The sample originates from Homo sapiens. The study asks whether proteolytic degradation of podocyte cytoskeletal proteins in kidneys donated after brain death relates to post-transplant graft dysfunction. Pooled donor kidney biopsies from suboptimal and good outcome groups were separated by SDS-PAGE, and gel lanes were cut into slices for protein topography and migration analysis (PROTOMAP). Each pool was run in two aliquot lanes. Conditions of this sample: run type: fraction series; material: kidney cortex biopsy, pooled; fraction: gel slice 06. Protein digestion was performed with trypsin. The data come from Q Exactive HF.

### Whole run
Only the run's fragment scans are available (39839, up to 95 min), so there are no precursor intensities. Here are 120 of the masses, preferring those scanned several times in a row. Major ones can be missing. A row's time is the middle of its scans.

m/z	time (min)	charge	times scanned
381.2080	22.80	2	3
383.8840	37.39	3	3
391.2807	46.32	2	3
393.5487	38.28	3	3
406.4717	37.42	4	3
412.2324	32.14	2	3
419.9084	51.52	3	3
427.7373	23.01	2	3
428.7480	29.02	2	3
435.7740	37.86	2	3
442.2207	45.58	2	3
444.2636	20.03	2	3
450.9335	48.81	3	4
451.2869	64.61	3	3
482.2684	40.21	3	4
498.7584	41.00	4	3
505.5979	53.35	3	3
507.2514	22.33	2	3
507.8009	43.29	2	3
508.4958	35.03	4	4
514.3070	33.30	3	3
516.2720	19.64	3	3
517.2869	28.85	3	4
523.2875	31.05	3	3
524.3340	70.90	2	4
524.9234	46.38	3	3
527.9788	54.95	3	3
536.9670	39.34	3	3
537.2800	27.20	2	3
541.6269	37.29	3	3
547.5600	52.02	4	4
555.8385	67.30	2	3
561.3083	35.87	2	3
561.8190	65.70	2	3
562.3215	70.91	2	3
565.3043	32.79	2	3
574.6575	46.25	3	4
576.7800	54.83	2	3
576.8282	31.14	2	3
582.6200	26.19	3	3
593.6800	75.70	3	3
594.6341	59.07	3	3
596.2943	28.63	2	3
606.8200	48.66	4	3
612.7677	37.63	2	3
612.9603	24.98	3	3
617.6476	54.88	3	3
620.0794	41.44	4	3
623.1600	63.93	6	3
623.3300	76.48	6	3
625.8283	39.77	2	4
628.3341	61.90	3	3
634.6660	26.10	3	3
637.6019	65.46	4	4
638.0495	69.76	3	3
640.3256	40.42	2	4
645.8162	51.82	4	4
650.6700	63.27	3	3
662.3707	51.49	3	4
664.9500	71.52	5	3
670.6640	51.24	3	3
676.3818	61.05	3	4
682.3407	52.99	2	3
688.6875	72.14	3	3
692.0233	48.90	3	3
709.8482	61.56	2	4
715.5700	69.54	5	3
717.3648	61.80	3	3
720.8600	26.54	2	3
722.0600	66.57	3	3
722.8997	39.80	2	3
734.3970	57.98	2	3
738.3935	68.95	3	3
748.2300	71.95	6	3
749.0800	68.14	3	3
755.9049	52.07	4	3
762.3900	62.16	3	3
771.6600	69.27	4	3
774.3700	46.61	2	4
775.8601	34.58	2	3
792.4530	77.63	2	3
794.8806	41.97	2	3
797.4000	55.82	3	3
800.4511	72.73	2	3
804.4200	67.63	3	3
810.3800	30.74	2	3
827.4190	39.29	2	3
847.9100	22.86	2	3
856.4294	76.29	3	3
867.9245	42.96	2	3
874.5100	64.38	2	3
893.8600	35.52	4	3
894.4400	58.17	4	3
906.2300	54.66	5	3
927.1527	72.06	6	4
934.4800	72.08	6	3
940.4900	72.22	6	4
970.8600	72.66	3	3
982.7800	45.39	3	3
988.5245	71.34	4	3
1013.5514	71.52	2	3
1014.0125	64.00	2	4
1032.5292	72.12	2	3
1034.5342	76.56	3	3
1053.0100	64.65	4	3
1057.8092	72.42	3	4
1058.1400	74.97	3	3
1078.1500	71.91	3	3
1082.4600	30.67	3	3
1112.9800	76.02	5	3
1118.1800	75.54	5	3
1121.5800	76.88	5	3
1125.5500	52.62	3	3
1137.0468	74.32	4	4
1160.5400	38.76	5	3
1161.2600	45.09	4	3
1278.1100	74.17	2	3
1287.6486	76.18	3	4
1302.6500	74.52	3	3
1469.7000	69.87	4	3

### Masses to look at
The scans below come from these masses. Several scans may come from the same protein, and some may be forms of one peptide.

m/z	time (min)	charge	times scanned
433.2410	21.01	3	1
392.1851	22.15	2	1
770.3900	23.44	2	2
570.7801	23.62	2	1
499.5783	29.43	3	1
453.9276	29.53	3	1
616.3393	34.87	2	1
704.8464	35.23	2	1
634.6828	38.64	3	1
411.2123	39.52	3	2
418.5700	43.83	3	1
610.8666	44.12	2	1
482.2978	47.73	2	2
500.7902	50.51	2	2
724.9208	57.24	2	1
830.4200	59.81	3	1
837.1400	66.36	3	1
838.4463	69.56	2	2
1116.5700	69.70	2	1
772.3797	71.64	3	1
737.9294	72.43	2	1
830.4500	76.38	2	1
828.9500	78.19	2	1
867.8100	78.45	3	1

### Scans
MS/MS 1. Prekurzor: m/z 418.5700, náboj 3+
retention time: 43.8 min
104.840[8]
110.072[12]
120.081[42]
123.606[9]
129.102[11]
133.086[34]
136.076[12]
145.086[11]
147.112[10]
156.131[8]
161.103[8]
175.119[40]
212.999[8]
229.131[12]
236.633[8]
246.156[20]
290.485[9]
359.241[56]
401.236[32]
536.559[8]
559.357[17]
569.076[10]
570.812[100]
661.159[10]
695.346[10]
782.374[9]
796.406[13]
Annotation:
imm F: 120.081
imm Y: 136.076
y1: 175.119
y2-NH3: 229.131
y2: 246.156
y3: 359.241
y5: 559.357
y9^2: 570.812
b5: 695.346
b6: 796.406
Top candidate: IYRFDTVIAR, probability 99%

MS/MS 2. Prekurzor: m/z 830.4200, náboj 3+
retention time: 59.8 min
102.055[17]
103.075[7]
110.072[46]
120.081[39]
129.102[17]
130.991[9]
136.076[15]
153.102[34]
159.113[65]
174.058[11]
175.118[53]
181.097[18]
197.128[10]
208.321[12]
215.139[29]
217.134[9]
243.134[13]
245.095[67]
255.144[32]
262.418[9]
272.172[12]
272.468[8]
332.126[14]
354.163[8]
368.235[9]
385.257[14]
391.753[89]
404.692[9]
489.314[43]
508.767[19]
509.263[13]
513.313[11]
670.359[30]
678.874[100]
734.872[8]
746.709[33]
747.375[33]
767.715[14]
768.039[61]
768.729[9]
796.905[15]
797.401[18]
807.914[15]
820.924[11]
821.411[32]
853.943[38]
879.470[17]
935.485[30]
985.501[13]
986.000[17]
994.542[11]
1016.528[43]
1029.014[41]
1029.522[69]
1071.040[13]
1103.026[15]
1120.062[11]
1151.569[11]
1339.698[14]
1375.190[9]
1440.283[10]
Annotation:
imm H: 110.072
imm F: 120.081
imm Y: 136.076
a2: 159.113
y1: 175.118
internal PM(ox)S: 332.126
y3-NH3: 385.257
y4: 489.314
y8^2: 508.767
y12^2: 747.375
y19^3: 767.715
y13^2: 796.905
y13^2 isotope: 797.401
y7: 879.470
y16^2: 985.501
y16^2 isotope: 986.000
y8: 1016.528
y17^2: 1029.014
y17^2 isotope: 1029.522
Top candidate: SVPM(ox)STYLVC(cam)FAVHQFDSVKR isolated at M+2, probability 80%; else SVP(ox)MSTYLVC(cam)FAVHQFDSVKR isolated at M+2, probability 10%
Localization is not certain.

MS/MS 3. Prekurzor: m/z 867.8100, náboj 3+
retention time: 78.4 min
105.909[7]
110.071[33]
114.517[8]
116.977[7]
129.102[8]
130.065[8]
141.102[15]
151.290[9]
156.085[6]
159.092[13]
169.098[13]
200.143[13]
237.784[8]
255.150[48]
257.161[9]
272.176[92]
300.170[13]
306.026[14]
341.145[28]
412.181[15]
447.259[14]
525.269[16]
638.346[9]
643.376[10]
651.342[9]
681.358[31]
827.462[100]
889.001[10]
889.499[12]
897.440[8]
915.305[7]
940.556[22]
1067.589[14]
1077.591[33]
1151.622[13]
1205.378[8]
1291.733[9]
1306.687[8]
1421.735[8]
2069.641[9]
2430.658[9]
Annotation:
imm H: 110.071
y1-H2O: 129.102
internal PA-CO: 141.102
imm W: 159.092
internal PA: 169.098
y2-H2O: 257.161
a2: 272.176
b2: 300.170
internal PAGD: 341.145
internal PAGDA: 412.181
y4: 447.259
internal PAGDAL: 525.269
y6: 643.376
y8: 827.462
y16^2: 889.499
y9: 940.556
y20^2: 1067.589
y10: 1077.591
y22^2: 1151.622
y12: 1291.733
Top candidate: WLPAGDALLQ(deam)MITIHLPSPVTAQK, probability 80%; else something unlisted, probability 20%

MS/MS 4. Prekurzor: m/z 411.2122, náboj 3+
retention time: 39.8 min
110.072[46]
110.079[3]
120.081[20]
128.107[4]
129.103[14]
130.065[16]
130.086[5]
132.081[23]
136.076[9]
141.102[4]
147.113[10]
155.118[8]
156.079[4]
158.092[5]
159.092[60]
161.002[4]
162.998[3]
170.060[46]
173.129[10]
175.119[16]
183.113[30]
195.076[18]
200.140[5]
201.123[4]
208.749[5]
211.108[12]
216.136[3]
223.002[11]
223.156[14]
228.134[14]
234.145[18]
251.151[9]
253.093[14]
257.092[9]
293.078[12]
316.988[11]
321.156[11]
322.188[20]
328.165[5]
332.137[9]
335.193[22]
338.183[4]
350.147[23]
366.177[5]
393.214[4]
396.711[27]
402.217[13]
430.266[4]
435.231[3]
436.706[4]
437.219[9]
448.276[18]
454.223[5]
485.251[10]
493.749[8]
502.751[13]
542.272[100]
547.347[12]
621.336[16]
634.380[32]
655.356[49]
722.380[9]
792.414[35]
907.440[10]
Annotation:
imm H: 110.072
imm F: 120.081
imm Y: 136.076
y1-NH3: 158.092
y1: 175.119
a2: 200.140
b2-NH3: 211.108
internal HI-CO: 223.156
b2: 228.134
internal HI: 251.151
internal DH: 253.093
y2-NH3: 321.156
y2: 338.183
internal PDH: 350.147
internal DHI: 366.177
y6^2: 396.711
y7^2: 454.223
y3: 485.251
y8-H2O^2: 493.749
y8^2: 502.751
y4: 542.272
y5: 655.356
y6: 792.414
y7: 907.440
Top candidate: INPDHIGFYR, probability 99%

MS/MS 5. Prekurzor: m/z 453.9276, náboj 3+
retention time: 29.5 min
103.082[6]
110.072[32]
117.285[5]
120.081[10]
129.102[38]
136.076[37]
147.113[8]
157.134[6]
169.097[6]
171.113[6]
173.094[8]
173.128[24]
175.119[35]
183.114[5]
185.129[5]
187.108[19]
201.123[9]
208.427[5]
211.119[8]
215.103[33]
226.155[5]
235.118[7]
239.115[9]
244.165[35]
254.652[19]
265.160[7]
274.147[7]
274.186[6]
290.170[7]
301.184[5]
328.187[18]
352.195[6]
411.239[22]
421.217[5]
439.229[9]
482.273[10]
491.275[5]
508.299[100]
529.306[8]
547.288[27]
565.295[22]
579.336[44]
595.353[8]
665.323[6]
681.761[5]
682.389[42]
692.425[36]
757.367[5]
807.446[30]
Annotation:
imm H: 110.072
y1-H2O: 129.102
imm Y: 136.076
y1: 147.113
b2-NH3: 183.114
y2-H2O: 226.155
y2: 244.165
b5-H2O^2: 274.147
b3: 301.184
internal ITH: 352.195
internal SITH: 439.229
y4: 482.273
b5-H2O: 547.288
b5: 565.295
y5: 595.353
y6: 682.389
Top candidate: KATYTISITHPK, probability 99%

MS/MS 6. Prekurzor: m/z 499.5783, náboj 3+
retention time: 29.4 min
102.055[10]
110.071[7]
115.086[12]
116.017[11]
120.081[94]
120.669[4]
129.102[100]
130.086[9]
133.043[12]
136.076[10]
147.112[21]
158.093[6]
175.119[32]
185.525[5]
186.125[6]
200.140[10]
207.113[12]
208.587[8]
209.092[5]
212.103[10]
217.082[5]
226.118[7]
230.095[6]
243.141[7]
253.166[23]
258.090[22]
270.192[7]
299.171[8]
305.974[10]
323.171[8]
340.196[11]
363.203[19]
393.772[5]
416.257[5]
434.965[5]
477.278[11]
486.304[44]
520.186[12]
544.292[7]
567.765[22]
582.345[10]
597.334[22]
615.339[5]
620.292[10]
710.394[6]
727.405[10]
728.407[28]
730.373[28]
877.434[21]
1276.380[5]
Annotation:
imm E: 102.055
imm F: 120.081
y1-H2O: 129.102
y1-NH3: 130.086
imm C(cam): 133.043
y1: 147.112
y5-H2O^2: 299.171
internal PNK: 340.196
b3: 363.203
y4: 486.304
internal PC(cam)FD: 520.186
y9^2: 567.765
y5-H2O: 597.334
y5: 615.339
b5: 620.292
y6: 730.373
y7: 877.434
Top candidate: KSFPC(cam)FDEPNKK, probability 99%

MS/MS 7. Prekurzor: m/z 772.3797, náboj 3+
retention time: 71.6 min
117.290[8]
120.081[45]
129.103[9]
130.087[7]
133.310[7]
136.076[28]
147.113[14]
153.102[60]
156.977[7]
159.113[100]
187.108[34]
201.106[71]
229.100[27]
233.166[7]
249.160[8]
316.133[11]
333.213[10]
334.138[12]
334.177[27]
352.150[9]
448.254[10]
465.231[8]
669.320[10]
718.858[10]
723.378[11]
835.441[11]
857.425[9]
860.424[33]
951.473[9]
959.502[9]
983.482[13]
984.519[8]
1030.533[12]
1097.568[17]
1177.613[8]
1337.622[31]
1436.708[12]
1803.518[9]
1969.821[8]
Annotation:
imm F: 120.081
y1-H2O: 129.103
y1-NH3: 130.087
imm Y: 136.076
y1: 147.113
a2: 159.113
b2: 187.108
internal PM-CO: 201.106
internal PM: 229.100
internal PMS: 316.133
y3: 333.213
internal STY-H2O: 334.138
internal STY: 352.150
y11^2: 669.320
y12^2: 718.858
y6: 723.378
y7: 860.424
y8: 959.502
y9: 1030.533
y10: 1177.613
y11: 1337.622
y12: 1436.708
Top candidate: SVPMSTYLVC(cam)FAVHQFDSVK, probability 99%

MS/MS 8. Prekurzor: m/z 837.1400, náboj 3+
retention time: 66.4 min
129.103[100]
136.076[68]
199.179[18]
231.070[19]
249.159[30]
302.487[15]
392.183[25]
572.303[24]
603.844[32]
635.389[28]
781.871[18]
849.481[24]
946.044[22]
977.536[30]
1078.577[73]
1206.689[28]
Annotation:
imm Y: 136.076
a2: 249.159
b3: 392.183
y10^2: 603.844
y5: 635.389
y7: 849.481
y16^2: 946.044
y8: 977.536
y9: 1078.577
y10: 1206.689
Top candidate: YLDLLKDTNLIKTQDVFTVIR isolated at M+1, probability 85%; else something unlisted, probability 15%

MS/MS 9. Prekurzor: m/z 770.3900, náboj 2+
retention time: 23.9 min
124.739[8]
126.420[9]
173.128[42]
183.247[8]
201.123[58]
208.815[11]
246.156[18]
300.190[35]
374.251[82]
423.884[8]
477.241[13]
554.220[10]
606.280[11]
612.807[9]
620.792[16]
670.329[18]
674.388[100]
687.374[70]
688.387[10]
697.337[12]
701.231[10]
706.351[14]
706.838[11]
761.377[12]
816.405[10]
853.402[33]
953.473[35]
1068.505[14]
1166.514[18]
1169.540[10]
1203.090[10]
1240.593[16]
Annotation:
a2: 173.128
b2: 201.123
b3: 300.190
y3: 374.251
y8^2: 477.241
y11^2: 620.792
y12^2: 670.329
y6: 687.374
b13^2: 697.337
b7-H2O: 706.351
precursor-H2O^2: 761.377
y7: 816.405
b8: 853.402
y8: 953.473
y9: 1068.505
b11: 1166.514
y10: 1169.540
y11: 1240.593
Top candidate: SIVATDHEPTDARK, probability 99%

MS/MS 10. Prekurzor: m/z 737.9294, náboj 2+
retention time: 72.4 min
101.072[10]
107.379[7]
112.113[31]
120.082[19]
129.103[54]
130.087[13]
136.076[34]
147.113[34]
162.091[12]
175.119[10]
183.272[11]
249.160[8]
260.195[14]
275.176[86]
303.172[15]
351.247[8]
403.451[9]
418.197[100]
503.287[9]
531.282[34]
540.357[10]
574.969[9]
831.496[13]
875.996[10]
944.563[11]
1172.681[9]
Annotation:
y1-H2O: 129.103
y1-NH3: 130.087
imm Y: 136.076
y1: 147.113
a1: 162.091
y2: 260.195
a2: 275.176
b2: 303.172
b3: 418.197
a4: 503.287
b4: 531.282
y7: 831.496
y8: 944.563
y10: 1172.681
Top candidate: (+26)-YLDLLKDTNLIK, probability 85%; else something unlisted, probability 15%

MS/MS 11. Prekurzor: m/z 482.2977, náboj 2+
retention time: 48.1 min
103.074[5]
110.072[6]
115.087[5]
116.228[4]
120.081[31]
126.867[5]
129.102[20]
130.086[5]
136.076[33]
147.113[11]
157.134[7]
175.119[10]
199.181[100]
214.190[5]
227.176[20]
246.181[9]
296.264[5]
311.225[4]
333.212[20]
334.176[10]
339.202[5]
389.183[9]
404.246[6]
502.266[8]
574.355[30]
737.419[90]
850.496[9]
Annotation:
y1-H2O: 129.102
y1-NH3: 130.086
imm Y: 136.076
y1: 147.113
a2: 199.181
b2: 227.176
y2: 246.181
y3: 333.212
internal LYG: 334.176
y4: 404.246
y6: 574.355
y7: 737.419
y8: 850.496
Top candidate: LLYGLASVK, probability 99%

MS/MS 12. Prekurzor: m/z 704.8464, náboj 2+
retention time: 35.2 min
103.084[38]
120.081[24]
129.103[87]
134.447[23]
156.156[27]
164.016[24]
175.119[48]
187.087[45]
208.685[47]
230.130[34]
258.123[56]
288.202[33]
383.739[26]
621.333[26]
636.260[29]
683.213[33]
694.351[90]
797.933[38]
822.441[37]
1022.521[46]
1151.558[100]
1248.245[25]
Annotation:
y1: 175.119
a2: 230.130
b2: 258.123
y2: 288.202
y5: 694.351
y6: 822.441
y8: 1022.521
y9: 1151.558
Top candidate: AWEAEKYNEIR, probability 99%

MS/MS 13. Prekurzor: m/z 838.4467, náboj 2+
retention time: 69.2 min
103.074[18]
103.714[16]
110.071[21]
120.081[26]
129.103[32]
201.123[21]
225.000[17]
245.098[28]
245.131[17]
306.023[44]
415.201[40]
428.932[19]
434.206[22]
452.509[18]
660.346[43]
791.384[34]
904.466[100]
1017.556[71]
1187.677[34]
Annotation:
internal IS: 201.123
b2: 245.131
internal LPM(ox)G: 415.201
y6: 660.346
y7: 791.384
y8: 904.466
y9: 1017.556
y11: 1187.677
Top candidate: MLPM(ox)GLIIMPGMISR, probability 85%; else something unlisted, probability 15%

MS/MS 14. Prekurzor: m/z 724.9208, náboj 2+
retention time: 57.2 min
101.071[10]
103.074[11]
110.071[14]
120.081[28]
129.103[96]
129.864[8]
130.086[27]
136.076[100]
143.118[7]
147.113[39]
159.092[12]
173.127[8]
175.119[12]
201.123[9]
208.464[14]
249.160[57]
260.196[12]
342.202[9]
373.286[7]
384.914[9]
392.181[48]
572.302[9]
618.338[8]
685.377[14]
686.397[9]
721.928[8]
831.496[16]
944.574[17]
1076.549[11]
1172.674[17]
Compared with scan 10, the neutral mass is about 26.02 Da lighter. Shared peaks include scan 10's y1, y2, y7, y8 and y10. Moved by the same mass: scan 10's b3 to 392.181.
Annotation:
y1-H2O: 129.103
y1-NH3: 130.086
imm Y: 136.076
y1: 147.113
a2: 249.160
y2: 260.196
internal LDL: 342.202
y3: 373.286
b3: 392.181
b5: 618.338
y6-H2O: 685.377
y7: 831.496
y8: 944.574
b9: 1076.549
y10: 1172.674
Top candidate: YLDLLKDTNLIK, probability 99%

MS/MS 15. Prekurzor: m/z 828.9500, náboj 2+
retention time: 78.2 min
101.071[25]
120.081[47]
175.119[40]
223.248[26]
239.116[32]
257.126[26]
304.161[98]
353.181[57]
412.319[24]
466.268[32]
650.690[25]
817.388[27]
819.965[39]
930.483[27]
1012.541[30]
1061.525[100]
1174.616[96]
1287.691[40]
Annotation:
a1: 101.071
y1: 175.119
b2-H2O: 239.116
b2: 257.126
y2: 304.161
b3-NH3: 353.181
b4-NH3: 466.268
y8: 930.483
y9: 1061.525
y10: 1174.616
y11: 1287.691
Top candidate: QQLLLMLEGLVDER, probability 99%

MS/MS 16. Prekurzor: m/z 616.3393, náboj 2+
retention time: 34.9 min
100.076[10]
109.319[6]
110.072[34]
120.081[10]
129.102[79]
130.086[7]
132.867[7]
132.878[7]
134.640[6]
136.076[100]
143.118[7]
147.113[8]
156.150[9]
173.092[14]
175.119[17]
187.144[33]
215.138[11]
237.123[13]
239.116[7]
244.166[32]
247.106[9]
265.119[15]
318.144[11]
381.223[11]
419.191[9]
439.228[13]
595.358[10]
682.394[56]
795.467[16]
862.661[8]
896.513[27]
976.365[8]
Compared with scan 5, this peptide measures about 128.10 Da lighter. The peaks in common include scan 5's y1, y2, y5 and y6. Shifted by that mass: that scan's b3 to 173.092 (b2 here).
Annotation:
imm H: 110.072
y1-H2O: 129.102
y1-NH3: 130.086
imm Y: 136.076
y1: 147.113
b2: 173.092
internal TI-CO: 187.144
internal TI: 215.138
internal TY-CO: 237.123
internal TH: 239.116
y2: 244.166
internal TY-H2O: 247.106
internal TY: 265.119
b3-H2O: 318.144
y3: 381.223
b4-H2O: 419.191
internal SITH: 439.228
y5: 595.358
y6: 682.394
y7: 795.467
y8: 896.513
Top candidate: ATYTISITHPK, probability 99%

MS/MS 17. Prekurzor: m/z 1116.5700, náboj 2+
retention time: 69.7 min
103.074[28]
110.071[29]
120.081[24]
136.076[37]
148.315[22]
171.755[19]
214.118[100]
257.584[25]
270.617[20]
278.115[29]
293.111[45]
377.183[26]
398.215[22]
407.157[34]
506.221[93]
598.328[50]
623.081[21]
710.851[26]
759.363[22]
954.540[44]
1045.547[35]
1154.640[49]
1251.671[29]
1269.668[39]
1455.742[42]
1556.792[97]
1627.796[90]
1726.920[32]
Annotation:
imm H: 110.071
imm Y: 136.076
b2: 214.118
internal YE: 293.111
b3: 377.183
y3: 398.215
internal NYE: 407.157
b4: 506.221
y5: 598.328
b7-H2O: 759.363
y9: 954.540
y11: 1154.640
y12-H2O: 1251.671
y12: 1269.668
y13: 1455.742
y14: 1556.792
y16: 1726.920
Top candidate: VNYEVATWDSIATALSLNHK, probability 99%

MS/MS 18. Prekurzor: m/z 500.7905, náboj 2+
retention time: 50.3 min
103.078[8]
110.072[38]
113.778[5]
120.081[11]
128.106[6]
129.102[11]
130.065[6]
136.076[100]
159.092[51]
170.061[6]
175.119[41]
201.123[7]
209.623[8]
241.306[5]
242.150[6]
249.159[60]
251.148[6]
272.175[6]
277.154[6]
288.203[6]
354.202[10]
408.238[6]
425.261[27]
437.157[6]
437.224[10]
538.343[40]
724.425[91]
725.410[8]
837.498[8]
Annotation:
imm H: 110.072
imm Y: 136.076
imm W: 159.092
y1: 175.119
a2: 249.159
internal LH: 251.148
b2: 277.154
y2: 288.203
y5-NH3^2: 354.202
y3-NH3: 408.238
y3: 425.261
y4: 538.343
y5: 724.425
y6: 837.498
Top candidate: YLWLHLR, probability 99%

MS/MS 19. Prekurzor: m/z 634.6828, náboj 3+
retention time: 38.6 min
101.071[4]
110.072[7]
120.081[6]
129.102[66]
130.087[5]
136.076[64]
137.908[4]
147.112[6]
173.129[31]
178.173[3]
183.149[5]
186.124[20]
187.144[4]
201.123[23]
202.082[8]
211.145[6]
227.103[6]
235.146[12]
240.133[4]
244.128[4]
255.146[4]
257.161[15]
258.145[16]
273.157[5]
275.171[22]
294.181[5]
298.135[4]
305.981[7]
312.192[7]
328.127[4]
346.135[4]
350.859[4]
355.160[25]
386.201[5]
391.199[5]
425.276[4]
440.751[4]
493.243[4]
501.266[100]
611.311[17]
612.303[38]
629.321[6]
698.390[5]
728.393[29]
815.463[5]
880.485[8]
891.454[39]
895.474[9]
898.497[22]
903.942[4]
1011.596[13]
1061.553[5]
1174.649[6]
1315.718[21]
Annotation:
imm Q: 101.071
y1-H2O: 129.102
y1-NH3: 130.087
imm Y: 136.076
y1: 147.112
a2: 173.129
internal PL-CO: 183.149
internal GK: 186.124
b2: 201.123
internal SN: 202.082
internal PL: 211.145
internal PE: 227.103
internal SGK-H2O: 255.146
y2-H2O: 257.161
y2-NH3: 258.145
internal SGK: 273.157
y2: 275.171
internal PLT-H2O: 294.181
b3-NH3: 298.135
internal PLT: 312.192
internal SNSG: 346.135
internal QPE: 355.160
y3-H2O: 386.201
internal YVQ: 391.199
internal PLTI: 425.276
b9-H2O^2: 440.751
y4: 501.266
y5-H2O: 611.311
y5-NH3: 612.303
y5: 629.321
y6: 728.393
b9-H2O: 880.485
y7: 891.454
b9: 898.497
b11: 1174.649
y11: 1315.718
Top candidate: ISNSGKPLTIYVQPEQK, probability 99%

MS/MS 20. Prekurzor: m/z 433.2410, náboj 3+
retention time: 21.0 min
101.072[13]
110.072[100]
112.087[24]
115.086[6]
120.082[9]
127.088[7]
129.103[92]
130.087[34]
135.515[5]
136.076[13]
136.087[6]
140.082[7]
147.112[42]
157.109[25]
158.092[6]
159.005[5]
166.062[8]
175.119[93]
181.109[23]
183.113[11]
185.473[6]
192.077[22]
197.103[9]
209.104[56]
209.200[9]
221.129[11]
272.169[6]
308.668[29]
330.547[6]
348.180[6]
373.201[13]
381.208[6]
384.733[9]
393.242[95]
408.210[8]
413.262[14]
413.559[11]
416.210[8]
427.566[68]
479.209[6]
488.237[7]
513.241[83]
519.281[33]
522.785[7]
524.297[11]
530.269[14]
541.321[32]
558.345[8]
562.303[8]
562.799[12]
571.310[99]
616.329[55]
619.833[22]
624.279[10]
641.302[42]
Annotation:
imm Q: 101.072
imm R-NH3: 112.087
y1-H2O: 157.109
y1-NH3: 158.092
y1: 175.119
y10^3: 381.208
y6-NH3^2: 384.733
y6^2: 393.242
y3-NH3: 413.262
precursor-NH3^3: 427.566
b5: 513.241
y9^2: 522.785
y4-NH3: 541.321
y4: 558.345
b10^2: 562.303
y10-NH3^2: 562.799
y10^2: 571.310
b6-NH3: 624.279
b6: 641.302
Top candidate: RPSGDQVQVRR, probability 99%

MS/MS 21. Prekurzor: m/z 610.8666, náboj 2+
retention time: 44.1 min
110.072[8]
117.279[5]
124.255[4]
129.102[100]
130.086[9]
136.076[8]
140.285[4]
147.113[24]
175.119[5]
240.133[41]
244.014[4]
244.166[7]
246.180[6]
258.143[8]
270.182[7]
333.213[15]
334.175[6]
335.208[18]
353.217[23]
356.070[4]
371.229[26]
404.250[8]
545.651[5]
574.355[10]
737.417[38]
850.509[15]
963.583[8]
Relative to scan 11, this peptide measures about 257.14 Da heavier. Recurring here: scan 11's y1, y2, y3, y4, y6, y7 and y8.
Annotation:
y1-H2O: 129.102
y1-NH3: 130.086
imm Y: 136.076
y1: 147.113
b2-H2O: 240.133
y2: 246.180
b2: 258.143
y3: 333.213
internal LYG: 334.175
b3-H2O: 353.217
b3: 371.229
y4: 404.250
y6: 574.355
y7: 737.417
y8: 850.509
y9: 963.583
Top candidate: EKLLYGLASVK, probability 99%

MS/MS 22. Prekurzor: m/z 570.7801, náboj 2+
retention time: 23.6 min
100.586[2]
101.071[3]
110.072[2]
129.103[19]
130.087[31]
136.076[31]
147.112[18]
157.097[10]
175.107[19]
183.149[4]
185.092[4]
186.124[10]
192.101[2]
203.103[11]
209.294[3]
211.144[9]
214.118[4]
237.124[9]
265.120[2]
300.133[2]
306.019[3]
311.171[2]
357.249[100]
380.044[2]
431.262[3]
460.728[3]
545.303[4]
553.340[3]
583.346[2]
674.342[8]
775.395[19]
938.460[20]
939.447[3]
Annotation:
imm Q: 101.071
y1-H2O: 129.103
y1-NH3: 130.087
imm Y: 136.076
y1: 147.112
a2: 175.107
b2-H2O: 185.092
b2: 203.103
internal TY-CO: 237.124
internal TY: 265.120
y4: 431.262
y8-H2O^2: 460.728
y5: 545.303
y6: 674.342
y7: 775.395
y8: 938.460
Top candidate: TTYTENGQVK, probability 99%

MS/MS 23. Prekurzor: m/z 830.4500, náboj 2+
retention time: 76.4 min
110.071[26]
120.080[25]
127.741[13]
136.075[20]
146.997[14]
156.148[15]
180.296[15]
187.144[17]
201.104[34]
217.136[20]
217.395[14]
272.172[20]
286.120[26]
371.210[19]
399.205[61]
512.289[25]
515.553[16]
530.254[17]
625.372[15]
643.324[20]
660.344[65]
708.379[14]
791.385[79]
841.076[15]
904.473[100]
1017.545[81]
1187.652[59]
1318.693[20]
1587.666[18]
Relative to scan 13, this peptide measures about 15.99 Da lighter. Recurring here: scan 13's y6, y7, y8, y9 and y11.
Annotation:
a2: 217.136
internal PMG: 286.120
internal LPMG: 399.205
internal PMGLI: 512.289
internal PMGLII: 625.372
b6: 643.324
y6: 660.344
y13^2: 708.379
y7: 791.385
y8: 904.473
y9: 1017.545
y11: 1187.652
y12: 1318.693
Top candidate: MLPMGLIIMPGMISR, probability 90%

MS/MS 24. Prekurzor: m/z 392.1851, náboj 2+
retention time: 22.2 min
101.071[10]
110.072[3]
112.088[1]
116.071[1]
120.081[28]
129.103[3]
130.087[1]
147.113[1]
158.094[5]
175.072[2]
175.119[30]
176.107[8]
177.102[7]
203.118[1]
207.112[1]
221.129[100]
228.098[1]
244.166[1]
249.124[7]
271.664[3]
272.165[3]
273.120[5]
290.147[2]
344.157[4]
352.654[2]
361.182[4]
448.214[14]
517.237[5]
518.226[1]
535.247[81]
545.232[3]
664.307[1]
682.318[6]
Annotation:
imm R-NH3: 112.088
imm F: 120.081
y1-NH3: 158.094
internal SS: 175.072
y1: 175.119
a2: 221.129
b2: 249.124
y2-NH3: 273.120
y2: 290.147
y3-NH3: 344.157
y3: 361.182
y4: 448.214
y5-H2O: 517.237
y5-NH3: 518.226
y5: 535.247
y6-H2O: 664.307
y6: 682.318
Top candidate: TFSSADR, probability 99%

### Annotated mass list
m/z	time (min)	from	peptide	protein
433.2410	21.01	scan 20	RPSGDQVQVRR	ENPEP
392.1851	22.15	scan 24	TFSSADR	ENPEP
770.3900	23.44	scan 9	SIVATDHEPTDARK	ENPEP
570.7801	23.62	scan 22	TTYTENGQVK	ENPEP
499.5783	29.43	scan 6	KSFPC(cam)FDEPNKK	ENPEP
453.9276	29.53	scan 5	KATYTISITHPK	ENPEP
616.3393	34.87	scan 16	ATYTISITHPK	ENPEP
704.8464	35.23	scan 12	AWEAEKYNEIR	PDE4DIP (or a close relative)
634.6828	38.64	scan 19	ISNSGKPLTIYVQPEQK	ENPEP
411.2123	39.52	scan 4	INPDHIGFYR	ENPEP
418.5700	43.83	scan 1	IYRFDTVIAR	PDE4DIP (or a close relative)
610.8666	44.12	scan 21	EKLLYGLASVK	ENPEP
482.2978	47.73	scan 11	LLYGLASVK	ENPEP
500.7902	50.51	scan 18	YLWLHLR	ENPEP
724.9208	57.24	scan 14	YLDLLKDTNLIK	ENPEP
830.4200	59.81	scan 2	SVPM(ox)STYLVC(cam)FAVHQFDSVKR isolated at M+2 (site uncertain)	ENPEP
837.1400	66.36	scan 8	YLDLLKDTNLIKTQDVFTVIR isolated at M+1	ENPEP
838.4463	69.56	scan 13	MLPM(ox)GLIIMPGMISR	SLC5A10
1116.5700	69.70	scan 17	VNYEVATWDSIATALSLNHK	ENPEP
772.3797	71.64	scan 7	SVPMSTYLVC(cam)FAVHQFDSVK	ENPEP
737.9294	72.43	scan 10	(+26)-YLDLLKDTNLIK	ENPEP
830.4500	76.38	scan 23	MLPMGLIIMPGMISR	SLC5A10
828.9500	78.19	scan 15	QQLLLMLEGLVDER	PDE4DIP (or a close relative)
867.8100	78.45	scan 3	WLPAGDALLQ(deam)MITIHLPSPVTAQK (uncertain)	EEF2, if the peptide is right

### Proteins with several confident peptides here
- Scans 1, 12 and 15: 3 peptides of Isoform 2 of Myomegalin (PDE4DIP, Q5VU43-2). These scans cover residues 61-70, 583-593 and 1020-1033 of its 1132 residues. Each could also come from a close relative.
- Scans 2, 4, 5, 6, 7, 8, 9, 10, 11, 14, 16, 17, 18, 19, 20, 21, 22 and 24: 17 peptides of Glutamyl aminopeptidase (ENPEP, Q07075). These scans cover residues 131-137, 149-159, 206-251, 279-316, 619-655, 817-827 and 835-855 of its 957 residues.